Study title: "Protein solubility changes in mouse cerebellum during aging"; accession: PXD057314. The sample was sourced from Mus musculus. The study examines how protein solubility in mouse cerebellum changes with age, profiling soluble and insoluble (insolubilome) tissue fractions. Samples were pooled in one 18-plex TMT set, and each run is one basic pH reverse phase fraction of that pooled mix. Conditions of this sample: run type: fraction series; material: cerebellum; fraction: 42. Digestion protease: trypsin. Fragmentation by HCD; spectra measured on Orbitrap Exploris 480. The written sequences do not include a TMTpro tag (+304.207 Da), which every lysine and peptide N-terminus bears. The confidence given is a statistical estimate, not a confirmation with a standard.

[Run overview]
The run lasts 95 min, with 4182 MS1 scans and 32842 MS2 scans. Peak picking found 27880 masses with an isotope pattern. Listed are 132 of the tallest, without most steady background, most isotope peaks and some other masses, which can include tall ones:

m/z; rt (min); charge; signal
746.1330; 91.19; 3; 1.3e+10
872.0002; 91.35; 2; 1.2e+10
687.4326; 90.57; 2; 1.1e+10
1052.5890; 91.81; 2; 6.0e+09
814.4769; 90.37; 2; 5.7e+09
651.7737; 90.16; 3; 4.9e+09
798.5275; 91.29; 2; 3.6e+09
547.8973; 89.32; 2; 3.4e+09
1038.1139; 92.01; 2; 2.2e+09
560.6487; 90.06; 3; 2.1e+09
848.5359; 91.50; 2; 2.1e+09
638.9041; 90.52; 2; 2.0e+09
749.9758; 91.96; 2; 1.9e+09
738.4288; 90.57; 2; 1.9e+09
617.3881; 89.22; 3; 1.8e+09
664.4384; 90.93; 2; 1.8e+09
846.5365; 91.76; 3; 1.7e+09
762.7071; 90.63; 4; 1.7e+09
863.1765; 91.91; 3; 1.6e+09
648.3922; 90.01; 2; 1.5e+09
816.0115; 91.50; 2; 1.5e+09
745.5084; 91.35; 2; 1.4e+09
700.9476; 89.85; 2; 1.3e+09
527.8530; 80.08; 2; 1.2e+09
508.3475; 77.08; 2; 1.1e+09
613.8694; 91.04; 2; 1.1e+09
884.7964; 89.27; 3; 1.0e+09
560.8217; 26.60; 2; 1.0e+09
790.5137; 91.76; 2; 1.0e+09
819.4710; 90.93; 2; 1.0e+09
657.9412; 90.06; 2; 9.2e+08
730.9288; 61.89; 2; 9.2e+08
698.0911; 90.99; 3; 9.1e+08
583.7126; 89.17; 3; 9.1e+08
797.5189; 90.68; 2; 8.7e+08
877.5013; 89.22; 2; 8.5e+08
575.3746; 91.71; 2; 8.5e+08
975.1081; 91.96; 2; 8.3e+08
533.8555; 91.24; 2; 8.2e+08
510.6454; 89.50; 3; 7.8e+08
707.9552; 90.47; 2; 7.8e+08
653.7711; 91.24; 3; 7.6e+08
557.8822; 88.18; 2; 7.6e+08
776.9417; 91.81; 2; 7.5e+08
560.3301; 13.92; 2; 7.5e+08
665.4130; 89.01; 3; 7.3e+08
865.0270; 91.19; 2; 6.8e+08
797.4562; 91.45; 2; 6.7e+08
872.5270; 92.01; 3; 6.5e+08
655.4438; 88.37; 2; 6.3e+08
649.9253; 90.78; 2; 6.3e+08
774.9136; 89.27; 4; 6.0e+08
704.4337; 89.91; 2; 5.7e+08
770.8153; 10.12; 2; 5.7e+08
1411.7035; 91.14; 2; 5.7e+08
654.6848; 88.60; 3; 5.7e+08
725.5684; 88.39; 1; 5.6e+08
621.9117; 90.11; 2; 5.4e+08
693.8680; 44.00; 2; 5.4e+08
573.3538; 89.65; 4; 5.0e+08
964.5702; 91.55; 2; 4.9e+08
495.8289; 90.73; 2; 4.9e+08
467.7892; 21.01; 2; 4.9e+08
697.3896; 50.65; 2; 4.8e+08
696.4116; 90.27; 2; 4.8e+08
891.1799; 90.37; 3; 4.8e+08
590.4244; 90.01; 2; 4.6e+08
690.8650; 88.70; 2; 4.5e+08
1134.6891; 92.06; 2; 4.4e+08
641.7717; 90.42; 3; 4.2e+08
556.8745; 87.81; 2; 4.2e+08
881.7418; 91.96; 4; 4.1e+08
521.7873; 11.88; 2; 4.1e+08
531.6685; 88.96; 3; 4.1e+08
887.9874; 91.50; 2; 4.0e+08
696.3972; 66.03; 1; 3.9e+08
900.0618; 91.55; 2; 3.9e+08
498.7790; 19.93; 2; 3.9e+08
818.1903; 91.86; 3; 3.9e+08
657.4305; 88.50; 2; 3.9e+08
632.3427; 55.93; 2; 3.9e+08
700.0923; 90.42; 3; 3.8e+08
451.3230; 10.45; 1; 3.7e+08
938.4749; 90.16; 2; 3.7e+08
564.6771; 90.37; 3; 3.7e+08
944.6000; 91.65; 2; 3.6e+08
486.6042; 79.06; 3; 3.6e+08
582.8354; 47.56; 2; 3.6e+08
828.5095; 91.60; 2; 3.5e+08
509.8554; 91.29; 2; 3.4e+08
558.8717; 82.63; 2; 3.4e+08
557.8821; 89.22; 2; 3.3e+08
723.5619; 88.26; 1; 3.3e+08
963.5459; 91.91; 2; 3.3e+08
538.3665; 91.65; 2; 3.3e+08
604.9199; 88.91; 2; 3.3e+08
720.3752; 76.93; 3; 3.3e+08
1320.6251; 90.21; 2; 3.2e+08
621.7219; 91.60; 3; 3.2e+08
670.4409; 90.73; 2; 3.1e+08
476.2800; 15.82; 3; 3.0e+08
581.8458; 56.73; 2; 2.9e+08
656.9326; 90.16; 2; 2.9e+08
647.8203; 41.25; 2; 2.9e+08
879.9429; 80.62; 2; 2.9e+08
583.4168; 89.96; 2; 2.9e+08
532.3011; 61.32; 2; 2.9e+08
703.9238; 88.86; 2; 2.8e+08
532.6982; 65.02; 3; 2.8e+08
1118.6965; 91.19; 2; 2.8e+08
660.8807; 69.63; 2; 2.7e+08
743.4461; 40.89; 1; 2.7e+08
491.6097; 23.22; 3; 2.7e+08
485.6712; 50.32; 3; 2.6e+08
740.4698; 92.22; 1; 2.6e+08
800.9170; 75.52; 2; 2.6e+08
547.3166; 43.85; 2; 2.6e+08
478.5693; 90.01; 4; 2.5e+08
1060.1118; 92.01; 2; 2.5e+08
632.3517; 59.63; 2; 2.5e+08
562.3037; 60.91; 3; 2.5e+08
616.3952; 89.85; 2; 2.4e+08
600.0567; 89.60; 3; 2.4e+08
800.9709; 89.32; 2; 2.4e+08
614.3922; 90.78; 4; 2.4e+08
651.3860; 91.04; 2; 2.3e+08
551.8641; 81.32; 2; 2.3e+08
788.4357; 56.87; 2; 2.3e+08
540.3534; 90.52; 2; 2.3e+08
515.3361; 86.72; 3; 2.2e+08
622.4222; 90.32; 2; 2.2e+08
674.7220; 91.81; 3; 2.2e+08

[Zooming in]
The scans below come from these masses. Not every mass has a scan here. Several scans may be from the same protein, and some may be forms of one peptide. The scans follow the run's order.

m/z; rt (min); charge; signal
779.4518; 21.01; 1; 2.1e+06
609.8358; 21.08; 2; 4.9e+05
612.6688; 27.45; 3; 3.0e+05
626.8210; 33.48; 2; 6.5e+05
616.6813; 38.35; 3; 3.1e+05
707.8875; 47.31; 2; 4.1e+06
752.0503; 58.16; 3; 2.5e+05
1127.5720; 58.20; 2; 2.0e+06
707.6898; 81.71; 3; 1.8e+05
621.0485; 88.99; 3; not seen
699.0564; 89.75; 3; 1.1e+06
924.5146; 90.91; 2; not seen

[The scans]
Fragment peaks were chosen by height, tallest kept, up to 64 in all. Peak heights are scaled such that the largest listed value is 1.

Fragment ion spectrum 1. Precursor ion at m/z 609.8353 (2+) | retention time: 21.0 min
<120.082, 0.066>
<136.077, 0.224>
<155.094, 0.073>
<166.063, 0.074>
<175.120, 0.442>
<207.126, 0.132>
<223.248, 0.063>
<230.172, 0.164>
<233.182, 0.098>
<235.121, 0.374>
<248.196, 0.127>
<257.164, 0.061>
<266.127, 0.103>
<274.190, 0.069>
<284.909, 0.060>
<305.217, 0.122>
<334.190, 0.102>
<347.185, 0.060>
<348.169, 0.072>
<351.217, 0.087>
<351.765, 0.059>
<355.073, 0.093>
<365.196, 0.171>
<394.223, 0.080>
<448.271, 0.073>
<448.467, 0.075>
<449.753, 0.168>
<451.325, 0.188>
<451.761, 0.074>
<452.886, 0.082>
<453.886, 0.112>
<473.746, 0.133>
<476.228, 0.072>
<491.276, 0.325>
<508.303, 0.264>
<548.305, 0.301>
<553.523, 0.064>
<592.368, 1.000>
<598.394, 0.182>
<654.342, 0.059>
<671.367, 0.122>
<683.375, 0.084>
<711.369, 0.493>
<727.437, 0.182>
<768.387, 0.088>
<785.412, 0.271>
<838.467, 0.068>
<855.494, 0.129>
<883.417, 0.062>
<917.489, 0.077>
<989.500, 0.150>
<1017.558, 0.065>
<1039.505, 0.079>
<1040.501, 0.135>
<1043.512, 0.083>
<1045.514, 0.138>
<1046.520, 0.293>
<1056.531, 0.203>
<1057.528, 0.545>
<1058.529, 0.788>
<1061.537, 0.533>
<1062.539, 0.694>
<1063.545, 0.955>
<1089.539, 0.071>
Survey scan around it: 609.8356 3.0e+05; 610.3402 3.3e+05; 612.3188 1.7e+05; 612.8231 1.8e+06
Candidates, best first:
#1 ENYPHVR: very strong, 98%
Source protein: Perilipin-3 (Plin3, Q9DBG5)
Fragment annotation:
<120.082, 0.066> = unassigned
<136.077, 0.224> = imm Y
<155.094, 0.073> = unassigned
<166.063, 0.074> = unassigned
<175.120, 0.442> = y1
<207.126, 0.132> = unassigned
<223.248, 0.063> = unassigned
<230.172, 0.164> = unassigned
<233.182, 0.098> = unassigned
<235.121, 0.374> = unassigned
<248.196, 0.127> = unassigned
<257.164, 0.061> = y2-NH3
<266.127, 0.103> = unassigned
<274.190, 0.069> = y2
<284.909, 0.060> = unassigned
<305.217, 0.122> = whole tag
<334.190, 0.102> = int. PHV
<347.185, 0.060> = unassigned
<348.169, 0.072> = unassigned
<351.217, 0.087> = unassigned
<351.765, 0.059> = unassigned
<355.073, 0.093> = unassigned
<365.196, 0.171> = unassigned
<394.223, 0.080> = y3-NH3
<448.271, 0.073> = unassigned
<448.467, 0.075> = unassigned
<449.753, 0.168> = unassigned
<451.325, 0.188> = unassigned
<451.761, 0.074> = unassigned
<452.886, 0.082> = unassigned
<453.886, 0.112> = unassigned
<473.746, 0.133> = unassigned
<476.228, 0.072> = unassigned
<491.276, 0.325> = y4-NH3
<508.303, 0.264> = y4
<548.305, 0.301> = b2
<553.523, 0.064> = unassigned
<592.368, 1.000> = unassigned
<598.394, 0.182> = unassigned
<654.342, 0.059> = y5-NH3
<671.367, 0.122> = y5
<683.375, 0.084> = a3
<711.369, 0.493> = b3
<727.437, 0.182> = unassigned
<768.387, 0.088> = y6-NH3
<785.412, 0.271> = y6
<838.467, 0.068> = unassigned
<855.494, 0.129> = unassigned
<883.417, 0.062> = unassigned
<917.489, 0.077> = unassigned
<989.500, 0.150> = unassigned
<1017.558, 0.065> = unassigned
<1039.505, 0.079> = unassigned
<1040.501, 0.135> = unassigned
<1043.512, 0.083> = unassigned
<1045.514, 0.138> = unassigned
<1046.520, 0.293> = unassigned
<1056.531, 0.203> = unassigned
<1057.528, 0.545> = unassigned
<1058.529, 0.788> = unassigned
<1061.537, 0.533> = unassigned
<1062.539, 0.694> = unassigned
<1063.545, 0.955> = unassigned
<1089.539, 0.071> = unassigned

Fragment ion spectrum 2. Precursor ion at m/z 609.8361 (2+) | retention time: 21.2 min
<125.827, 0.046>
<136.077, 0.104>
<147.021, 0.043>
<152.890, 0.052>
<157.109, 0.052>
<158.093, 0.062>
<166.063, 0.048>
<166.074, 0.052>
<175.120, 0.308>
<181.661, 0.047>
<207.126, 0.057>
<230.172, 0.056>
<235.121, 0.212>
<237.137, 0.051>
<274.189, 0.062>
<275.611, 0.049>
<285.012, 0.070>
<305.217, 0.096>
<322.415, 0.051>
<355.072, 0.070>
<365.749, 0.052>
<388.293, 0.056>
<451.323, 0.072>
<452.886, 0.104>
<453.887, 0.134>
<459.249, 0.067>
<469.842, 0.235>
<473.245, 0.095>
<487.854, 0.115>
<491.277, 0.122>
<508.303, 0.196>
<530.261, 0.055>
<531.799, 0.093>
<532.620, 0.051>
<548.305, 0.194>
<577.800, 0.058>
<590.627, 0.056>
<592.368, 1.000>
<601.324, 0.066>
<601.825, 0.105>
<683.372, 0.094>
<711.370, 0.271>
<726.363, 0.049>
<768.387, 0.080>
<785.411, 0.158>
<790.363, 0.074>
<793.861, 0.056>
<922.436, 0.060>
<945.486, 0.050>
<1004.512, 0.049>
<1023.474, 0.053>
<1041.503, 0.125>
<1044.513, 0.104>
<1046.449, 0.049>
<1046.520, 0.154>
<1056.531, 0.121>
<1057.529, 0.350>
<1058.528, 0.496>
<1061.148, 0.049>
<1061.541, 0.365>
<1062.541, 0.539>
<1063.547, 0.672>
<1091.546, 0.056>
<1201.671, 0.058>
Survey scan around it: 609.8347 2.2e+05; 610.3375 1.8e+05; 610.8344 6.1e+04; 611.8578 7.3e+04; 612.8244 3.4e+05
Same precursor as scan 1 and at about the same time. The peaks in common include scan 1's b2, b3, y1, y2, y4 and y6.
Candidates, best first:
#1 ENYPHVR: strong, 95%
Source protein: Perilipin-3 (Plin3, Q9DBG5)
Fragment annotation:
<125.827, 0.046> = unassigned
<136.077, 0.104> = imm Y
<147.021, 0.043> = unassigned
<152.890, 0.052> = unassigned
<157.109, 0.052> = y1-H2O
<158.093, 0.062> = y1-NH3
<166.063, 0.048> = unassigned
<166.074, 0.052> = unassigned
<175.120, 0.308> = y1
<181.661, 0.047> = unassigned
<207.126, 0.057> = unassigned
<230.172, 0.056> = unassigned
<235.121, 0.212> = unassigned
<237.137, 0.051> = unassigned
<274.189, 0.062> = y2
<275.611, 0.049> = unassigned
<285.012, 0.070> = unassigned
<305.217, 0.096> = whole tag
<322.415, 0.051> = unassigned
<355.072, 0.070> = unassigned
<365.749, 0.052> = unassigned
<388.293, 0.056> = unassigned
<451.323, 0.072> = unassigned
<452.886, 0.104> = unassigned
<453.887, 0.134> = unassigned
<459.249, 0.067> = unassigned
<469.842, 0.235> = unassigned
<473.245, 0.095> = b5++
<487.854, 0.115> = unassigned
<491.277, 0.122> = y4-NH3
<508.303, 0.196> = y4
<530.261, 0.055> = unassigned
<531.799, 0.093> = unassigned
<532.620, 0.051> = unassigned
<548.305, 0.194> = b2
<577.800, 0.058> = unassigned
<590.627, 0.056> = unassigned
<592.368, 1.000> = unassigned
<601.324, 0.066> = precursor-NH3++
<601.825, 0.105> = unassigned
<683.372, 0.094> = a3
<711.370, 0.271> = b3
<726.363, 0.049> = unassigned
<768.387, 0.080> = y6-NH3
<785.411, 0.158> = y6
<790.363, 0.074> = unassigned
<793.861, 0.056> = unassigned
<922.436, 0.060> = unassigned
<945.486, 0.050> = b5
<1004.512, 0.049> = unassigned
<1023.474, 0.053> = unassigned
<1041.503, 0.125> = unassigned
<1044.513, 0.104> = unassigned
<1046.449, 0.049> = unassigned
<1046.520, 0.154> = unassigned
<1056.531, 0.121> = unassigned
<1057.529, 0.350> = unassigned
<1058.528, 0.496> = unassigned
<1061.148, 0.049> = unassigned
<1061.541, 0.365> = unassigned
<1062.541, 0.539> = unassigned
<1063.547, 0.672> = unassigned
<1091.546, 0.056> = unassigned
<1201.671, 0.058> = unassigned

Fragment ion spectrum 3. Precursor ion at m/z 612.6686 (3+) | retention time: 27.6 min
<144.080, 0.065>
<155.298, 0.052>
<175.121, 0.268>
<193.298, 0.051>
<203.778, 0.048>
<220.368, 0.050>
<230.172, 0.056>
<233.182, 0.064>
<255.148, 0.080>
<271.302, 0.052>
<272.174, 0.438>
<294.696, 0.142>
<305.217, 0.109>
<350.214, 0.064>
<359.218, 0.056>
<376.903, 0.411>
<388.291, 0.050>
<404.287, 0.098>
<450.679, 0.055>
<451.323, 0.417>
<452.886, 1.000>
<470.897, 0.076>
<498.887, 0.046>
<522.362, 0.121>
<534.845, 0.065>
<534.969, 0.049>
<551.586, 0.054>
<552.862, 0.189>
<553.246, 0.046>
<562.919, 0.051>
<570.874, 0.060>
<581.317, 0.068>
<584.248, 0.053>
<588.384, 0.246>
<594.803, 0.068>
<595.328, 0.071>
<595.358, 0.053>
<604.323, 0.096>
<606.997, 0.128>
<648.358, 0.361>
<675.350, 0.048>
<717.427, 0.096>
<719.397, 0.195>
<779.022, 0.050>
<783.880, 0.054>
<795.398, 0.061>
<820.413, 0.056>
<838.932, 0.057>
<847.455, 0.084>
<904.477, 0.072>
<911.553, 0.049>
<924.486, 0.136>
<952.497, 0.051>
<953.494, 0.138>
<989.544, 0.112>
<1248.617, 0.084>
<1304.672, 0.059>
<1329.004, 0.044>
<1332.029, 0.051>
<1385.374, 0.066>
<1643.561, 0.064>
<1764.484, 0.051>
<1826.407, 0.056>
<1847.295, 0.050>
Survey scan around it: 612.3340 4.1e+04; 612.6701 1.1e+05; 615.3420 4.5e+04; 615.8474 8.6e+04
Candidates, best first:
#1 VEDAQGNTEHK: very strong, 99%
Source protein: Pleckstrin homology domain-containing family M member 3 (Plekhm3, Q8BM47)
Fragment annotation:
<144.080, 0.065> = unassigned
<155.298, 0.052> = unassigned
<175.121, 0.268> = unassigned
<193.298, 0.051> = unassigned
<203.778, 0.048> = unassigned
<220.368, 0.050> = unassigned
<230.172, 0.056> = unassigned
<233.182, 0.064> = unassigned
<255.148, 0.080> = unassigned
<271.302, 0.052> = unassigned
<272.174, 0.438> = unassigned
<294.696, 0.142> = y2++
<305.217, 0.109> = whole tag
<350.214, 0.064> = y3-H2O++
<359.218, 0.056> = y3++
<376.903, 0.411> = unassigned
<388.291, 0.050> = unassigned
<404.287, 0.098> = b1
<450.679, 0.055> = unassigned
<451.323, 0.417> = y1
<452.886, 1.000> = unassigned
<470.897, 0.076> = unassigned
<498.887, 0.046> = unassigned
<522.362, 0.121> = unassigned
<534.845, 0.065> = unassigned
<534.969, 0.049> = unassigned
<551.586, 0.054> = unassigned
<552.862, 0.189> = unassigned
<553.246, 0.046> = unassigned
<562.919, 0.051> = unassigned
<570.874, 0.060> = unassigned
<581.317, 0.068> = unassigned
<584.248, 0.053> = unassigned
<588.384, 0.246> = y2
<594.803, 0.068> = unassigned
<595.328, 0.071> = unassigned
<595.358, 0.053> = unassigned
<604.323, 0.096> = unassigned
<606.997, 0.128> = precursor-NH3+++
<648.358, 0.361> = b3
<675.350, 0.048> = unassigned
<717.427, 0.096> = y3
<719.397, 0.195> = b4
<779.022, 0.050> = unassigned
<783.880, 0.054> = unassigned
<795.398, 0.061> = unassigned
<820.413, 0.056> = unassigned
<838.932, 0.057> = unassigned
<847.455, 0.084> = b5
<904.477, 0.072> = b6
<911.553, 0.049> = unassigned
<924.486, 0.136> = unassigned
<952.497, 0.051> = unassigned
<953.494, 0.138> = unassigned
<989.544, 0.112> = y6
<1248.617, 0.084> = b9
<1304.672, 0.059> = unassigned
<1329.004, 0.044> = unassigned
<1332.029, 0.051> = unassigned
<1385.374, 0.066> = unassigned
<1643.561, 0.064> = unassigned
<1764.484, 0.051> = unassigned
<1826.407, 0.056> = unassigned
<1847.295, 0.050> = unassigned

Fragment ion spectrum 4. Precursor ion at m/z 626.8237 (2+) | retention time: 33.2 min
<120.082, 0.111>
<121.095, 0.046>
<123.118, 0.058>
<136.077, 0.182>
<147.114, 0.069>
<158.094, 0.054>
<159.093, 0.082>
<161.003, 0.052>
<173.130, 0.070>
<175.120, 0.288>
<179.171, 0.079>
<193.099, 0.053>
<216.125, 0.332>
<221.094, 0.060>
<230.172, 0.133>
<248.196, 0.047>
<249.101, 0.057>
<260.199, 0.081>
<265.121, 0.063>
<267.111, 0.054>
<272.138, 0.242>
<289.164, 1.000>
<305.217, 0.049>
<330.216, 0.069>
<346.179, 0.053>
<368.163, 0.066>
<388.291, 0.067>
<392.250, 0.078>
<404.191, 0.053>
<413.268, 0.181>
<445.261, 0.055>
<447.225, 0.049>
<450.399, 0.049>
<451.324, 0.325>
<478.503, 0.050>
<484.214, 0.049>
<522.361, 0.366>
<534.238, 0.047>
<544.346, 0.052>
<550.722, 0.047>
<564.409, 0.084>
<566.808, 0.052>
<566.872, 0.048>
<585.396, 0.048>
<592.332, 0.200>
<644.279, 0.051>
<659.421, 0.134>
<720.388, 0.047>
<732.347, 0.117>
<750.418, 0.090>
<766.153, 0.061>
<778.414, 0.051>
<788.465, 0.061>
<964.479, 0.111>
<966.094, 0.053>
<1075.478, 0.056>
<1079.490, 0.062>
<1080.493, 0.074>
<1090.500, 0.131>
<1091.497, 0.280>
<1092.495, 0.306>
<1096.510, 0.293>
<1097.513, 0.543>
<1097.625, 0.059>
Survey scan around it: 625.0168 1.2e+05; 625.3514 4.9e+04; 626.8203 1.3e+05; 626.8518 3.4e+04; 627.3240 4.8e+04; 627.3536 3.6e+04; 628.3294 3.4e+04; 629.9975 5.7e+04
Candidates, best first:
#1 SEAWADNR: very strong, 99%
Source protein: Perilipin-3 (Plin3, Q9DBG5)
Fragment annotation:
<120.082, 0.111> = unassigned
<121.095, 0.046> = unassigned
<123.118, 0.058> = unassigned
<136.077, 0.182> = unassigned
<147.114, 0.069> = unassigned
<158.094, 0.054> = y1-NH3
<159.093, 0.082> = imm W
<161.003, 0.052> = unassigned
<173.130, 0.070> = unassigned
<175.120, 0.288> = y1
<179.171, 0.079> = unassigned
<193.099, 0.053> = unassigned
<216.125, 0.332> = unassigned
<221.094, 0.060> = unassigned
<230.172, 0.133> = unassigned
<248.196, 0.047> = unassigned
<249.101, 0.057> = unassigned
<260.199, 0.081> = unassigned
<265.121, 0.063> = unassigned
<267.111, 0.054> = unassigned
<272.138, 0.242> = y2-NH3
<289.164, 1.000> = y2
<305.217, 0.049> = whole tag
<330.216, 0.069> = unassigned
<346.179, 0.053> = unassigned
<368.163, 0.066> = unassigned
<388.291, 0.067> = unassigned
<392.250, 0.078> = b1
<404.191, 0.053> = y3
<413.268, 0.181> = unassigned
<445.261, 0.055> = unassigned
<447.225, 0.049> = unassigned
<450.399, 0.049> = unassigned
<451.324, 0.325> = unassigned
<478.503, 0.050> = unassigned
<484.214, 0.049> = unassigned
<522.361, 0.366> = unassigned
<534.238, 0.047> = unassigned
<544.346, 0.052> = unassigned
<550.722, 0.047> = unassigned
<564.409, 0.084> = unassigned
<566.808, 0.052> = unassigned
<566.872, 0.048> = unassigned
<585.396, 0.048> = unassigned
<592.332, 0.200> = b3
<644.279, 0.051> = y5-NH3
<659.421, 0.134> = unassigned
<720.388, 0.047> = unassigned
<732.347, 0.117> = y6
<750.418, 0.090> = a4
<766.153, 0.061> = unassigned
<778.414, 0.051> = b4
<788.465, 0.061> = unassigned
<964.479, 0.111> = b6
<966.094, 0.053> = unassigned
<1075.478, 0.056> = unassigned
<1079.490, 0.062> = unassigned
<1080.493, 0.074> = unassigned
<1090.500, 0.131> = unassigned
<1091.497, 0.280> = unassigned
<1092.495, 0.306> = unassigned
<1096.510, 0.293> = unassigned
<1097.513, 0.543> = unassigned
<1097.625, 0.059> = unassigned

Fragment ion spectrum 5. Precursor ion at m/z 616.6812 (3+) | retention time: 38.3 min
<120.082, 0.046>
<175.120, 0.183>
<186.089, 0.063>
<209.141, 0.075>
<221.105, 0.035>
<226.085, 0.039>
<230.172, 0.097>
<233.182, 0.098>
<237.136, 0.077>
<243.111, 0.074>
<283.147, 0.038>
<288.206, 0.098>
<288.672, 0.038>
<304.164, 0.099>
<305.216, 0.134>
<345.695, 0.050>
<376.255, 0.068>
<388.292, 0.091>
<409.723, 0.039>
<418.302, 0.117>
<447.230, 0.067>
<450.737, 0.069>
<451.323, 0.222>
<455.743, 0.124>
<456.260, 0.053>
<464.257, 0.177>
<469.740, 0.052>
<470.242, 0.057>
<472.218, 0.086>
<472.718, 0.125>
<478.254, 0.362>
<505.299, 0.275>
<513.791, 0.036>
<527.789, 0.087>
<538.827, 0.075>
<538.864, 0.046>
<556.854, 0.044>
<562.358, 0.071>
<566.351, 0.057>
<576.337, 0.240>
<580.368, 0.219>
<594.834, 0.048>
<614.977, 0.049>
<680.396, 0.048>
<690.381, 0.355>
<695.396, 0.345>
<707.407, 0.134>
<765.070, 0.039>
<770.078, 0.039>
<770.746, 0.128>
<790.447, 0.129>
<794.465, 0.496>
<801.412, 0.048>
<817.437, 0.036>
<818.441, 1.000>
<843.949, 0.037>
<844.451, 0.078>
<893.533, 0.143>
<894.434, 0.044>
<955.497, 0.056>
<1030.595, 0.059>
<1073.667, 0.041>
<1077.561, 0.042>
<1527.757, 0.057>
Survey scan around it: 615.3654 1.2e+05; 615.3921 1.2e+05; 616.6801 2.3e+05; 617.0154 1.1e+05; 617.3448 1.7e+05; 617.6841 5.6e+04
Candidates, best first:
#1 AEANQHVVDEK: very strong, 99%
Source protein: Regulator of G-protein signaling 19 (Rgs19, Q9CX84)
Fragment annotation:
<120.082, 0.046> = unassigned
<175.120, 0.183> = unassigned
<186.089, 0.063> = int. AN
<209.141, 0.075> = int. HV-CO
<221.105, 0.035> = unassigned
<226.085, 0.039> = unassigned
<230.172, 0.097> = unassigned
<233.182, 0.098> = unassigned
<237.136, 0.077> = int. HV
<243.111, 0.074> = int. NQ
<283.147, 0.038> = unassigned
<288.206, 0.098> = unassigned
<288.672, 0.038> = unassigned
<304.164, 0.099> = unassigned
<305.216, 0.134> = whole tag
<345.695, 0.050> = unassigned
<376.255, 0.068> = b1
<388.292, 0.091> = unassigned
<409.723, 0.039> = unassigned
<418.302, 0.117> = unassigned
<447.230, 0.067> = unassigned
<450.737, 0.069> = unassigned
<451.323, 0.222> = y1
<455.743, 0.124> = unassigned
<456.260, 0.053> = unassigned
<464.257, 0.177> = unassigned
<469.740, 0.052> = b6-NH3++
<470.242, 0.057> = b6-NH3++ iso1
<472.218, 0.086> = unassigned
<472.718, 0.125> = unassigned
<478.254, 0.362> = b6++
<505.299, 0.275> = b2
<513.791, 0.036> = unassigned
<527.789, 0.087> = b7++
<538.827, 0.075> = unassigned
<538.864, 0.046> = unassigned
<556.854, 0.044> = unassigned
<562.358, 0.071> = y2-H2O
<566.351, 0.057> = unassigned
<576.337, 0.240> = b3
<580.368, 0.219> = y2
<594.834, 0.048> = unassigned
<614.977, 0.049> = unassigned
<680.396, 0.048> = unassigned
<690.381, 0.355> = b4
<695.396, 0.345> = y3
<707.407, 0.134> = unassigned
<765.070, 0.039> = unassigned
<770.078, 0.039> = unassigned
<770.746, 0.128> = unassigned
<790.447, 0.129> = a5
<794.465, 0.496> = y4
<801.412, 0.048> = b5-NH3
<817.437, 0.036> = unassigned
<818.441, 1.000> = b5
<843.949, 0.037> = unassigned
<844.451, 0.078> = unassigned
<893.533, 0.143> = y5
<894.434, 0.044> = unassigned
<955.497, 0.056> = b6
<1030.595, 0.059> = y6
<1073.667, 0.041> = unassigned
<1077.561, 0.042> = unassigned
<1527.757, 0.057> = unassigned

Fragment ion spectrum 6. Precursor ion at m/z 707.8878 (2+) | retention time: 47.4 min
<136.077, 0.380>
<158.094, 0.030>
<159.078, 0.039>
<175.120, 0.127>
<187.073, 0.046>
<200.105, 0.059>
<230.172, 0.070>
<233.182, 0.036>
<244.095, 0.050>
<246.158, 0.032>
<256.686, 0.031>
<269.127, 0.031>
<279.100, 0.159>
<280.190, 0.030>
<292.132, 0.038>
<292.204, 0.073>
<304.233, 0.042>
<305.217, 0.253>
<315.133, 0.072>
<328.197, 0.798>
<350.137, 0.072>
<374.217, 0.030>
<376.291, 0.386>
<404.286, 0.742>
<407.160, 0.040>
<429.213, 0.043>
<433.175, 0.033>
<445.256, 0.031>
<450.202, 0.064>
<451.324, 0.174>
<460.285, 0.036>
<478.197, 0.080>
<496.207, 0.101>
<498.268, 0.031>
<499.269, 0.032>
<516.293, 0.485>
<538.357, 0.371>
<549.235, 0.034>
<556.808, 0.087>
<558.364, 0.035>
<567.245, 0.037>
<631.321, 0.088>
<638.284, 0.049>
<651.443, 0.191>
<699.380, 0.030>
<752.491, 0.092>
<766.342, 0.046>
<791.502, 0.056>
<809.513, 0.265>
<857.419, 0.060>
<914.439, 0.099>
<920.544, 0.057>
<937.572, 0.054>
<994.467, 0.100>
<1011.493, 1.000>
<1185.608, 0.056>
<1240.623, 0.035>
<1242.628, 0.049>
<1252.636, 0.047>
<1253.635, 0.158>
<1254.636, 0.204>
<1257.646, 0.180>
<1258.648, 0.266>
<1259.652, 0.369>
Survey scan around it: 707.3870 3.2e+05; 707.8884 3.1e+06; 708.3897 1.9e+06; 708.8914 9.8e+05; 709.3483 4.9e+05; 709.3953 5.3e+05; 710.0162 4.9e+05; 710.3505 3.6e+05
Candidates, best first:
#1 VPGPEDAAQAR: very strong, 99%
Source protein: Egl nine homolog 1 (Egln1, Q91YE3)
Fragment annotation:
<136.077, 0.380> = unassigned
<158.094, 0.030> = y1-NH3
<159.078, 0.039> = unassigned
<175.120, 0.127> = y1
<187.073, 0.046> = unassigned
<200.105, 0.059> = unassigned
<230.172, 0.070> = unassigned
<233.182, 0.036> = unassigned
<244.095, 0.050> = unassigned
<246.158, 0.032> = y2
<256.686, 0.031> = unassigned
<269.127, 0.031> = unassigned
<279.100, 0.159> = unassigned
<280.190, 0.030> = unassigned
<292.132, 0.038> = unassigned
<292.204, 0.073> = unassigned
<304.233, 0.042> = unassigned
<305.217, 0.253> = whole tag
<315.133, 0.072> = unassigned
<328.197, 0.798> = unassigned
<350.137, 0.072> = unassigned
<374.217, 0.030> = y3
<376.291, 0.386> = a1
<404.286, 0.742> = b1
<407.160, 0.040> = unassigned
<429.213, 0.043> = y8++
<433.175, 0.033> = unassigned
<445.256, 0.031> = y4
<450.202, 0.064> = unassigned
<451.324, 0.174> = unassigned
<460.285, 0.036> = unassigned
<478.197, 0.080> = unassigned
<496.207, 0.101> = int. PGPED
<498.268, 0.031> = unassigned
<499.269, 0.032> = y5-NH3
<516.293, 0.485> = y5
<538.357, 0.371> = unassigned
<549.235, 0.034> = unassigned
<556.808, 0.087> = unassigned
<558.364, 0.035> = b3
<567.245, 0.037> = int. PGPEDA
<631.321, 0.088> = y6
<638.284, 0.049> = unassigned
<651.443, 0.191> = unassigned
<699.380, 0.030> = precursor-NH3++
<752.491, 0.092> = unassigned
<766.342, 0.046> = unassigned
<791.502, 0.056> = unassigned
<809.513, 0.265> = unassigned
<857.419, 0.060> = y8
<914.439, 0.099> = y9
<920.544, 0.057> = unassigned
<937.572, 0.054> = unassigned
<994.467, 0.100> = y10-NH3
<1011.493, 1.000> = y10
<1185.608, 0.056> = unassigned
<1240.623, 0.035> = unassigned
<1242.628, 0.049> = unassigned
<1252.636, 0.047> = unassigned
<1253.635, 0.158> = unassigned
<1254.636, 0.204> = unassigned
<1257.646, 0.180> = unassigned
<1258.648, 0.266> = unassigned
<1259.652, 0.369> = unassigned

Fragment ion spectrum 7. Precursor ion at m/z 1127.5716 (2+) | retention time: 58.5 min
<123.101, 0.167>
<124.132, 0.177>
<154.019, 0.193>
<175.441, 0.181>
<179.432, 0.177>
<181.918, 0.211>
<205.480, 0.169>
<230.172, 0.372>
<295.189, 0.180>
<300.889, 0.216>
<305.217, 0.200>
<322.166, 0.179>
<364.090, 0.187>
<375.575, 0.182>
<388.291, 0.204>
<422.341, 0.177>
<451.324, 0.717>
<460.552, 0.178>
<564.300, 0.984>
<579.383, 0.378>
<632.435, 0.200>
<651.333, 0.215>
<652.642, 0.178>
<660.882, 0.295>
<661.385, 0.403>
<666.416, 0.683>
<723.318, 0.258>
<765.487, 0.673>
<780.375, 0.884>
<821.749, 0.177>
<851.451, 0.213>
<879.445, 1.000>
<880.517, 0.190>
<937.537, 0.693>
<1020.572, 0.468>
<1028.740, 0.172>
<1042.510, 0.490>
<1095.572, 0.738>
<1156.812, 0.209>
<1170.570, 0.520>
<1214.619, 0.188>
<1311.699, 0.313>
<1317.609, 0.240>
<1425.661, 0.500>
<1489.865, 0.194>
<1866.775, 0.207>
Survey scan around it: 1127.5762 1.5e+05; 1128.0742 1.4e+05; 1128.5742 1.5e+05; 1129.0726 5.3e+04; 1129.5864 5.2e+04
Candidates, best first:
#1 SGDSEVYQM(ox)GDVSQK: very strong, 99%
Source protein: Single-stranded DNA-binding protein, mitochondrial (Ssbp1, Q9CYR0)
Fragment annotation:
<123.101, 0.167> = unassigned
<124.132, 0.177> = unassigned
<154.019, 0.193> = unassigned
<175.441, 0.181> = unassigned
<179.432, 0.177> = unassigned
<181.918, 0.211> = unassigned
<205.480, 0.169> = unassigned
<230.172, 0.372> = unassigned
<295.189, 0.180> = unassigned
<300.889, 0.216> = unassigned
<305.217, 0.200> = whole tag
<322.166, 0.179> = unassigned
<364.090, 0.187> = unassigned
<375.575, 0.182> = unassigned
<388.291, 0.204> = unassigned
<422.341, 0.177> = unassigned
<451.324, 0.717> = y1
<460.552, 0.178> = unassigned
<564.300, 0.984> = b3
<579.383, 0.378> = y2
<632.435, 0.200> = unassigned
<651.333, 0.215> = b4
<652.642, 0.178> = unassigned
<660.882, 0.295> = unassigned
<661.385, 0.403> = unassigned
<666.416, 0.683> = y3
<723.318, 0.258> = unassigned
<765.487, 0.673> = y4
<780.375, 0.884> = b5
<821.749, 0.177> = unassigned
<851.451, 0.213> = a6
<879.445, 1.000> = b6
<880.517, 0.190> = y5
<937.537, 0.693> = y6
<1020.572, 0.468> = y7-CH4SO
<1028.740, 0.172> = unassigned
<1042.510, 0.490> = b7
<1095.572, 0.738> = precursor-CH4SO++
<1156.812, 0.209> = unassigned
<1170.570, 0.520> = b8
<1214.619, 0.188> = unassigned
<1311.699, 0.313> = y9-CH4SO
<1317.609, 0.240> = b9
<1425.661, 0.500> = b11-CH4SO
<1489.865, 0.194> = unassigned
<1866.775, 0.207> = unassigned

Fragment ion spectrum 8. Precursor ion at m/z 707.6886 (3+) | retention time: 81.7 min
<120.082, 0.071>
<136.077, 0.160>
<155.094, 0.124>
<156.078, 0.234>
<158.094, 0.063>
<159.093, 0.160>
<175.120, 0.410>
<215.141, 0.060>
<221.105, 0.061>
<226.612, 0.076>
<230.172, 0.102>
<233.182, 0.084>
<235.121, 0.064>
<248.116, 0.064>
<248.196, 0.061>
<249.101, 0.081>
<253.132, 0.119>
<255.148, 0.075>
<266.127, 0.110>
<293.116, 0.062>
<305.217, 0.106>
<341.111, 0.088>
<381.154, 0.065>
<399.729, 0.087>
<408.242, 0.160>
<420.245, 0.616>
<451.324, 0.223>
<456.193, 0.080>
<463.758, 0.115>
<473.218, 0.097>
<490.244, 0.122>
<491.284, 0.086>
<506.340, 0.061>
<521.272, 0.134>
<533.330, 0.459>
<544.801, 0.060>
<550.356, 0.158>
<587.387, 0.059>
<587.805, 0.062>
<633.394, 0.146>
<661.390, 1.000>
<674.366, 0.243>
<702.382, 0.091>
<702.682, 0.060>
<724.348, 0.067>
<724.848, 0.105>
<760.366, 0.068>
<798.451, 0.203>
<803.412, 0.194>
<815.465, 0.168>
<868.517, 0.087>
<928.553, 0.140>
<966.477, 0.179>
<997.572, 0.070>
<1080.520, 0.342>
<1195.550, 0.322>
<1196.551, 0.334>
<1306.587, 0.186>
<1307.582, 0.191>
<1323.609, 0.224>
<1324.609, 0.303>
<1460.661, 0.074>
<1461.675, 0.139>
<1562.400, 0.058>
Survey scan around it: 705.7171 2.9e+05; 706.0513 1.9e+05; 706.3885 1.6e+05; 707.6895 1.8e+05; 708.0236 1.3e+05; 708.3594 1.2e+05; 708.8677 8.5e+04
Candidates, best first:
#1 DIQHQDNYEAIWER: very strong, 99%
Source protein: A-kinase anchor protein 6 (Akap6, Q2VEB4)
Fragment annotation:
<120.082, 0.071> = unassigned
<136.077, 0.160> = imm Y
<155.094, 0.124> = unassigned
<156.078, 0.234> = unassigned
<158.094, 0.063> = y1-NH3
<159.093, 0.160> = imm W
<175.120, 0.410> = y1
<215.141, 0.060> = unassigned
<221.105, 0.061> = unassigned
<226.612, 0.076> = unassigned
<230.172, 0.102> = unassigned
<233.182, 0.084> = unassigned
<235.121, 0.064> = unassigned
<248.116, 0.064> = unassigned
<248.196, 0.061> = unassigned
<249.101, 0.081> = unassigned
<253.132, 0.119> = unassigned
<255.148, 0.075> = unassigned
<266.127, 0.110> = int. QH
<293.116, 0.062> = int. YE
<305.217, 0.106> = whole tag
<341.111, 0.088> = unassigned
<381.154, 0.065> = int. HQD
<399.729, 0.087> = b4++
<408.242, 0.160> = unassigned
<420.245, 0.616> = b1
<451.324, 0.223> = unassigned
<456.193, 0.080> = unassigned
<463.758, 0.115> = b5++
<473.218, 0.097> = y3-NH3
<490.244, 0.122> = y3
<491.284, 0.086> = unassigned
<506.340, 0.061> = unassigned
<521.272, 0.134> = b6++
<533.330, 0.459> = b2
<544.801, 0.060> = unassigned
<550.356, 0.158> = unassigned
<587.387, 0.059> = unassigned
<587.805, 0.062> = unassigned
<633.394, 0.146> = a3
<661.390, 1.000> = b3
<674.366, 0.243> = y5
<702.382, 0.091> = unassigned
<702.682, 0.060> = unassigned
<724.348, 0.067> = b9++
<724.848, 0.105> = b9++ iso1
<760.366, 0.068> = unassigned
<798.451, 0.203> = b4
<803.412, 0.194> = y6
<815.465, 0.168> = unassigned
<868.517, 0.087> = unassigned
<928.553, 0.140> = unassigned
<966.477, 0.179> = y7
<997.572, 0.070> = unassigned
<1080.520, 0.342> = y8
<1195.550, 0.322> = y9
<1196.551, 0.334> = y9 iso1
<1306.587, 0.186> = y10-NH3
<1307.582, 0.191> = y10-NH3 iso1
<1323.609, 0.224> = y10
<1324.609, 0.303> = y10 iso1
<1460.661, 0.074> = y11
<1461.675, 0.139> = unassigned
<1562.400, 0.058> = unassigned

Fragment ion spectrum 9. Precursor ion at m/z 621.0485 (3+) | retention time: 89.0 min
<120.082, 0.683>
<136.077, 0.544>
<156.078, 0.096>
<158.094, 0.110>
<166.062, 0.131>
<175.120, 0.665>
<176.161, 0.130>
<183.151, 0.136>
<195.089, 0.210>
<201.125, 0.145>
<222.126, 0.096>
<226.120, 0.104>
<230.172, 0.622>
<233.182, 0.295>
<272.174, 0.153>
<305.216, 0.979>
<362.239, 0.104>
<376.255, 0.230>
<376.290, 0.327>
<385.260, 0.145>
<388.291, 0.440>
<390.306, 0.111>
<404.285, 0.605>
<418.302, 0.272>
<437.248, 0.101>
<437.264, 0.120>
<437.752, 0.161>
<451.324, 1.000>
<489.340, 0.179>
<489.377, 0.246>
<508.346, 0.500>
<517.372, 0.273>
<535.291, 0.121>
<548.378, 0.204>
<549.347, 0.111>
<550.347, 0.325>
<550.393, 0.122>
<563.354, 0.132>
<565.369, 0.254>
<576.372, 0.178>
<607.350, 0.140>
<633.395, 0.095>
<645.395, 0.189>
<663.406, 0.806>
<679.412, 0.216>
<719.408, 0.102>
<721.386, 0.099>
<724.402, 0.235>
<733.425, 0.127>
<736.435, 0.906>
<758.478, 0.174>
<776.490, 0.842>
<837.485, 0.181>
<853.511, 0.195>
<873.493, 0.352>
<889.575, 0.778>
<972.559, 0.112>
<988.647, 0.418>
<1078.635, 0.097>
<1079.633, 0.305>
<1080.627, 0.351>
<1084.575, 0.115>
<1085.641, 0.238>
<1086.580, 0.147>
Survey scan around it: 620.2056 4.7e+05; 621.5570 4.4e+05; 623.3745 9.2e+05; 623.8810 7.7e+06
Candidates, best first:
#1 ALSSLLVHGNNK: very strong, 99%
Source protein: Rho family-interacting cell polarization regulator 1 (Ripor1, Q68FE6)
Fragment annotation:
<120.082, 0.683> = unassigned
<136.077, 0.544> = unassigned
<156.078, 0.096> = unassigned
<158.094, 0.110> = unassigned
<166.062, 0.131> = unassigned
<175.120, 0.665> = unassigned
<176.161, 0.130> = unassigned
<183.151, 0.136> = unassigned
<195.089, 0.210> = unassigned
<201.125, 0.145> = unassigned
<222.126, 0.096> = unassigned
<226.120, 0.104> = unassigned
<230.172, 0.622> = unassigned
<233.182, 0.295> = unassigned
<272.174, 0.153> = unassigned
<305.216, 0.979> = whole tag
<362.239, 0.104> = unassigned
<376.255, 0.230> = b1
<376.290, 0.327> = unassigned
<385.260, 0.145> = unassigned
<388.291, 0.440> = unassigned
<390.306, 0.111> = unassigned
<404.285, 0.605> = unassigned
<418.302, 0.272> = unassigned
<437.248, 0.101> = y5++
<437.264, 0.120> = unassigned
<437.752, 0.161> = unassigned
<451.324, 1.000> = y1
<489.340, 0.179> = b2
<489.377, 0.246> = unassigned
<508.346, 0.500> = unassigned
<517.372, 0.273> = unassigned
<535.291, 0.121> = unassigned
<548.378, 0.204> = a3
<549.347, 0.111> = unassigned
<550.347, 0.325> = unassigned
<550.393, 0.122> = unassigned
<563.354, 0.132> = b8++
<565.369, 0.254> = y2
<576.372, 0.178> = b3
<607.350, 0.140> = unassigned
<633.395, 0.095> = unassigned
<645.395, 0.189> = b4-H2O
<663.406, 0.806> = b4
<679.412, 0.216> = y3
<719.408, 0.102> = y4-NH3
<721.386, 0.099> = unassigned
<724.402, 0.235> = unassigned
<733.425, 0.127> = unassigned
<736.435, 0.906> = y4
<758.478, 0.174> = b5-H2O
<776.490, 0.842> = b5
<837.485, 0.181> = unassigned
<853.511, 0.195> = unassigned
<873.493, 0.352> = y5
<889.575, 0.778> = b6
<972.559, 0.112> = y6
<988.647, 0.418> = b7
<1078.635, 0.097> = unassigned
<1079.633, 0.305> = unassigned
<1080.627, 0.351> = unassigned
<1084.575, 0.115> = unassigned
<1085.641, 0.238> = y7
<1086.580, 0.147> = unassigned

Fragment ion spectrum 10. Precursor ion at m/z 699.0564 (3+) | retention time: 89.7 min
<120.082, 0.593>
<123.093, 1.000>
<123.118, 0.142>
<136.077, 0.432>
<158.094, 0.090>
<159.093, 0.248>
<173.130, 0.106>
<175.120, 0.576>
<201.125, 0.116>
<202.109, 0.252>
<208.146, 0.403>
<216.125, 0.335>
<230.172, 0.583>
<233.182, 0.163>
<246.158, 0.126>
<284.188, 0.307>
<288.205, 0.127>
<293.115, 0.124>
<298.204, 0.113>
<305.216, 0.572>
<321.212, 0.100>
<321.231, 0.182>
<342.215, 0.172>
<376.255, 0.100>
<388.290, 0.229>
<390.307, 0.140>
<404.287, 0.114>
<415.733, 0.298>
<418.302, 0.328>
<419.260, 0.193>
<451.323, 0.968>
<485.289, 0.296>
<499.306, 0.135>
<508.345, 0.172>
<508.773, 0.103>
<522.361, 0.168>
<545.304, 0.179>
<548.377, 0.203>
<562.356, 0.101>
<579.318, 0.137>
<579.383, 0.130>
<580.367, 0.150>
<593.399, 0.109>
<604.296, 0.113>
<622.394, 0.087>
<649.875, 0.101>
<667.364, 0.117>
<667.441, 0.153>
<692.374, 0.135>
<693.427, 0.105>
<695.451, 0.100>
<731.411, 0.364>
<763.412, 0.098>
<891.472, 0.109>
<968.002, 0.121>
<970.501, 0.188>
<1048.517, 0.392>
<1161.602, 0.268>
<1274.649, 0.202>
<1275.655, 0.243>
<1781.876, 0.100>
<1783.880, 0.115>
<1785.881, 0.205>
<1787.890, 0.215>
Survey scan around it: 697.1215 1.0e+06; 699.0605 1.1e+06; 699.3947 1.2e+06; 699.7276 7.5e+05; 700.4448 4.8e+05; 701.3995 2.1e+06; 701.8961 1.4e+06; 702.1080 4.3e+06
Candidates, best first:
#1 LHQM(ox)WLSWNQK: very strong, 99%
Source protein: Perilipin-3 (Plin3, Q9DBG5)
Fragment annotation:
<120.082, 0.593> = unassigned
<123.093, 1.000> = unassigned
<123.118, 0.142> = unassigned
<136.077, 0.432> = unassigned
<158.094, 0.090> = unassigned
<159.093, 0.248> = imm W
<173.130, 0.106> = unassigned
<175.120, 0.576> = unassigned
<201.125, 0.116> = unassigned
<202.109, 0.252> = unassigned
<208.146, 0.403> = unassigned
<216.125, 0.335> = unassigned
<230.172, 0.583> = unassigned
<233.182, 0.163> = unassigned
<246.158, 0.126> = unassigned
<284.188, 0.307> = unassigned
<288.205, 0.127> = unassigned
<293.115, 0.124> = unassigned
<298.204, 0.113> = unassigned
<305.216, 0.572> = whole tag
<321.212, 0.100> = unassigned
<321.231, 0.182> = unassigned
<342.215, 0.172> = b3++
<376.255, 0.100> = unassigned
<388.290, 0.229> = unassigned
<390.307, 0.140> = a1
<404.287, 0.114> = unassigned
<415.733, 0.298> = b4++
<418.302, 0.328> = b1
<419.260, 0.193> = unassigned
<451.323, 0.968> = y1
<485.289, 0.296> = unassigned
<499.306, 0.135> = unassigned
<508.345, 0.172> = unassigned
<508.773, 0.103> = b5++
<522.361, 0.168> = unassigned
<545.304, 0.179> = unassigned
<548.377, 0.203> = unassigned
<562.356, 0.101> = y2-NH3
<579.318, 0.137> = unassigned
<579.383, 0.130> = y2
<580.367, 0.150> = unassigned
<593.399, 0.109> = unassigned
<604.296, 0.113> = unassigned
<622.394, 0.087> = unassigned
<649.875, 0.101> = unassigned
<667.364, 0.117> = unassigned
<667.441, 0.153> = unassigned
<692.374, 0.135> = unassigned
<693.427, 0.105> = y3
<695.451, 0.100> = unassigned
<731.411, 0.364> = unassigned
<763.412, 0.098> = unassigned
<891.472, 0.109> = unassigned
<968.002, 0.121> = unassigned
<970.501, 0.188> = unassigned
<1048.517, 0.392> = unassigned
<1161.602, 0.268> = unassigned
<1274.649, 0.202> = unassigned
<1275.655, 0.243> = unassigned
<1781.876, 0.100> = unassigned
<1783.880, 0.115> = unassigned
<1785.881, 0.205> = unassigned
<1787.890, 0.215> = unassigned

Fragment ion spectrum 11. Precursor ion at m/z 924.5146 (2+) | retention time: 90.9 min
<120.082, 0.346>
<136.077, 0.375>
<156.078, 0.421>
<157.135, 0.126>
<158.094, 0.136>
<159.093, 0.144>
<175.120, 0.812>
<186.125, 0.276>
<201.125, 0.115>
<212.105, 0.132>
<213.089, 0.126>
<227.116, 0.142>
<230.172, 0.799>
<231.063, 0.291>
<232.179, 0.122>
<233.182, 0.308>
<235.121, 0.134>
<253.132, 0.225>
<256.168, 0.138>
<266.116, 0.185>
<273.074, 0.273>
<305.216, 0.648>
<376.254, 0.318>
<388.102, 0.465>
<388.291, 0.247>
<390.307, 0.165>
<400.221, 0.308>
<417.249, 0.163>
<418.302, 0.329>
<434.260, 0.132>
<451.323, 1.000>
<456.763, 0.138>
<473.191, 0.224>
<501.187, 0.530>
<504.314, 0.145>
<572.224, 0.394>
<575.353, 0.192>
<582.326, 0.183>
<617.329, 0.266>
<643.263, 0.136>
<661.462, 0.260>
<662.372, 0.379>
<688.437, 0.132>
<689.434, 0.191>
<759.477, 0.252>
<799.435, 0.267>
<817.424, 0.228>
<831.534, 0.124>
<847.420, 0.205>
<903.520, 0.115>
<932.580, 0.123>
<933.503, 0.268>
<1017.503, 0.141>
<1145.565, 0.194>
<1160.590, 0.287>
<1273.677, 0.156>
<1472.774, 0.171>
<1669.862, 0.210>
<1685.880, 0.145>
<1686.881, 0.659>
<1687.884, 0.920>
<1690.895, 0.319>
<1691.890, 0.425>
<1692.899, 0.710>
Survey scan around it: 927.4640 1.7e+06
Candidates, best first:
#1 AQALAIETEAELER: very strong, 99%
Source protein: Major vault protein (Mvp, Q9EQK5)
Fragment annotation:
<120.082, 0.346> = unassigned
<136.077, 0.375> = unassigned
<156.078, 0.421> = unassigned
<157.135, 0.126> = unassigned
<158.094, 0.136> = y1-NH3
<159.093, 0.144> = unassigned
<175.120, 0.812> = y1
<186.125, 0.276> = unassigned
<201.125, 0.115> = unassigned
<212.105, 0.132> = unassigned
<213.089, 0.126> = unassigned
<227.116, 0.142> = unassigned
<230.172, 0.799> = unassigned
<231.063, 0.291> = unassigned
<232.179, 0.122> = unassigned
<233.182, 0.308> = unassigned
<235.121, 0.134> = unassigned
<253.132, 0.225> = unassigned
<256.168, 0.138> = unassigned
<266.116, 0.185> = unassigned
<273.074, 0.273> = unassigned
<305.216, 0.648> = whole tag
<376.254, 0.318> = b1
<388.102, 0.465> = unassigned
<388.291, 0.247> = unassigned
<390.307, 0.165> = unassigned
<400.221, 0.308> = y3-NH3
<417.249, 0.163> = y3
<418.302, 0.329> = unassigned
<434.260, 0.132> = unassigned
<451.323, 1.000> = unassigned
<456.763, 0.138> = unassigned
<473.191, 0.224> = unassigned
<501.187, 0.530> = unassigned
<504.314, 0.145> = b2
<572.224, 0.394> = unassigned
<575.353, 0.192> = b3
<582.326, 0.183> = unassigned
<617.329, 0.266> = y5
<643.263, 0.136> = unassigned
<661.462, 0.260> = unassigned
<662.372, 0.379> = unassigned
<688.437, 0.132> = b4
<689.434, 0.191> = unassigned
<759.477, 0.252> = b5
<799.435, 0.267> = unassigned
<817.424, 0.228> = unassigned
<831.534, 0.124> = unassigned
<847.420, 0.205> = y7
<903.520, 0.115> = unassigned
<932.580, 0.123> = unassigned
<933.503, 0.268> = unassigned
<1017.503, 0.141> = unassigned
<1145.565, 0.194> = unassigned
<1160.590, 0.287> = y10
<1273.677, 0.156> = y11
<1472.774, 0.171> = y13
<1669.862, 0.210> = unassigned
<1685.880, 0.145> = unassigned
<1686.881, 0.659> = unassigned
<1687.884, 0.920> = unassigned
<1690.895, 0.319> = unassigned
<1691.890, 0.425> = unassigned
<1692.899, 0.710> = unassigned

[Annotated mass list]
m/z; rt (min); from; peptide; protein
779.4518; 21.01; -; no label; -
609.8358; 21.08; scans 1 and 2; ENYPHVR; Plin3
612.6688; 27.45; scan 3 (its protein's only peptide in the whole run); VEDAQGNTEHK; Plekhm3 (rests on one peptide)
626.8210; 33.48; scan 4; SEAWADNR; Plin3
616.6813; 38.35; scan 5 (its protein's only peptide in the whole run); AEANQHVVDEK; Rgs19 (rests on one peptide)
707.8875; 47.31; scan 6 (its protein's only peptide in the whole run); VPGPEDAAQAR; Egln1 (rests on one peptide)
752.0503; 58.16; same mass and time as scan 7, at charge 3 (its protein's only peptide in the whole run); SGDSEVYQM(ox)GDVSQK; Ssbp1 (rests on one peptide)
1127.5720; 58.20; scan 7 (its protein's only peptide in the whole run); SGDSEVYQM(ox)GDVSQK; Ssbp1 (rests on one peptide)
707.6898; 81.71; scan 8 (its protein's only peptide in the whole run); DIQHQDNYEAIWER; Akap6 (rests on one peptide)
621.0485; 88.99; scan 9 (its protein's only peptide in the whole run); ALSSLLVHGNNK; Ripor1 (rests on one peptide)
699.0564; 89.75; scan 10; LHQM(ox)WLSWNQK; Plin3
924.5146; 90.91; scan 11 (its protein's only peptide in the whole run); AQALAIETEAELER; Mvp (rests on one peptide)

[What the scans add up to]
- Scans 1, 2, 4 and 10: 3 peptides of Perilipin-3 (Plin3, Q9DBG5). These scans cover residues 51-57, 200-207 and 301-311 of its 437 residues.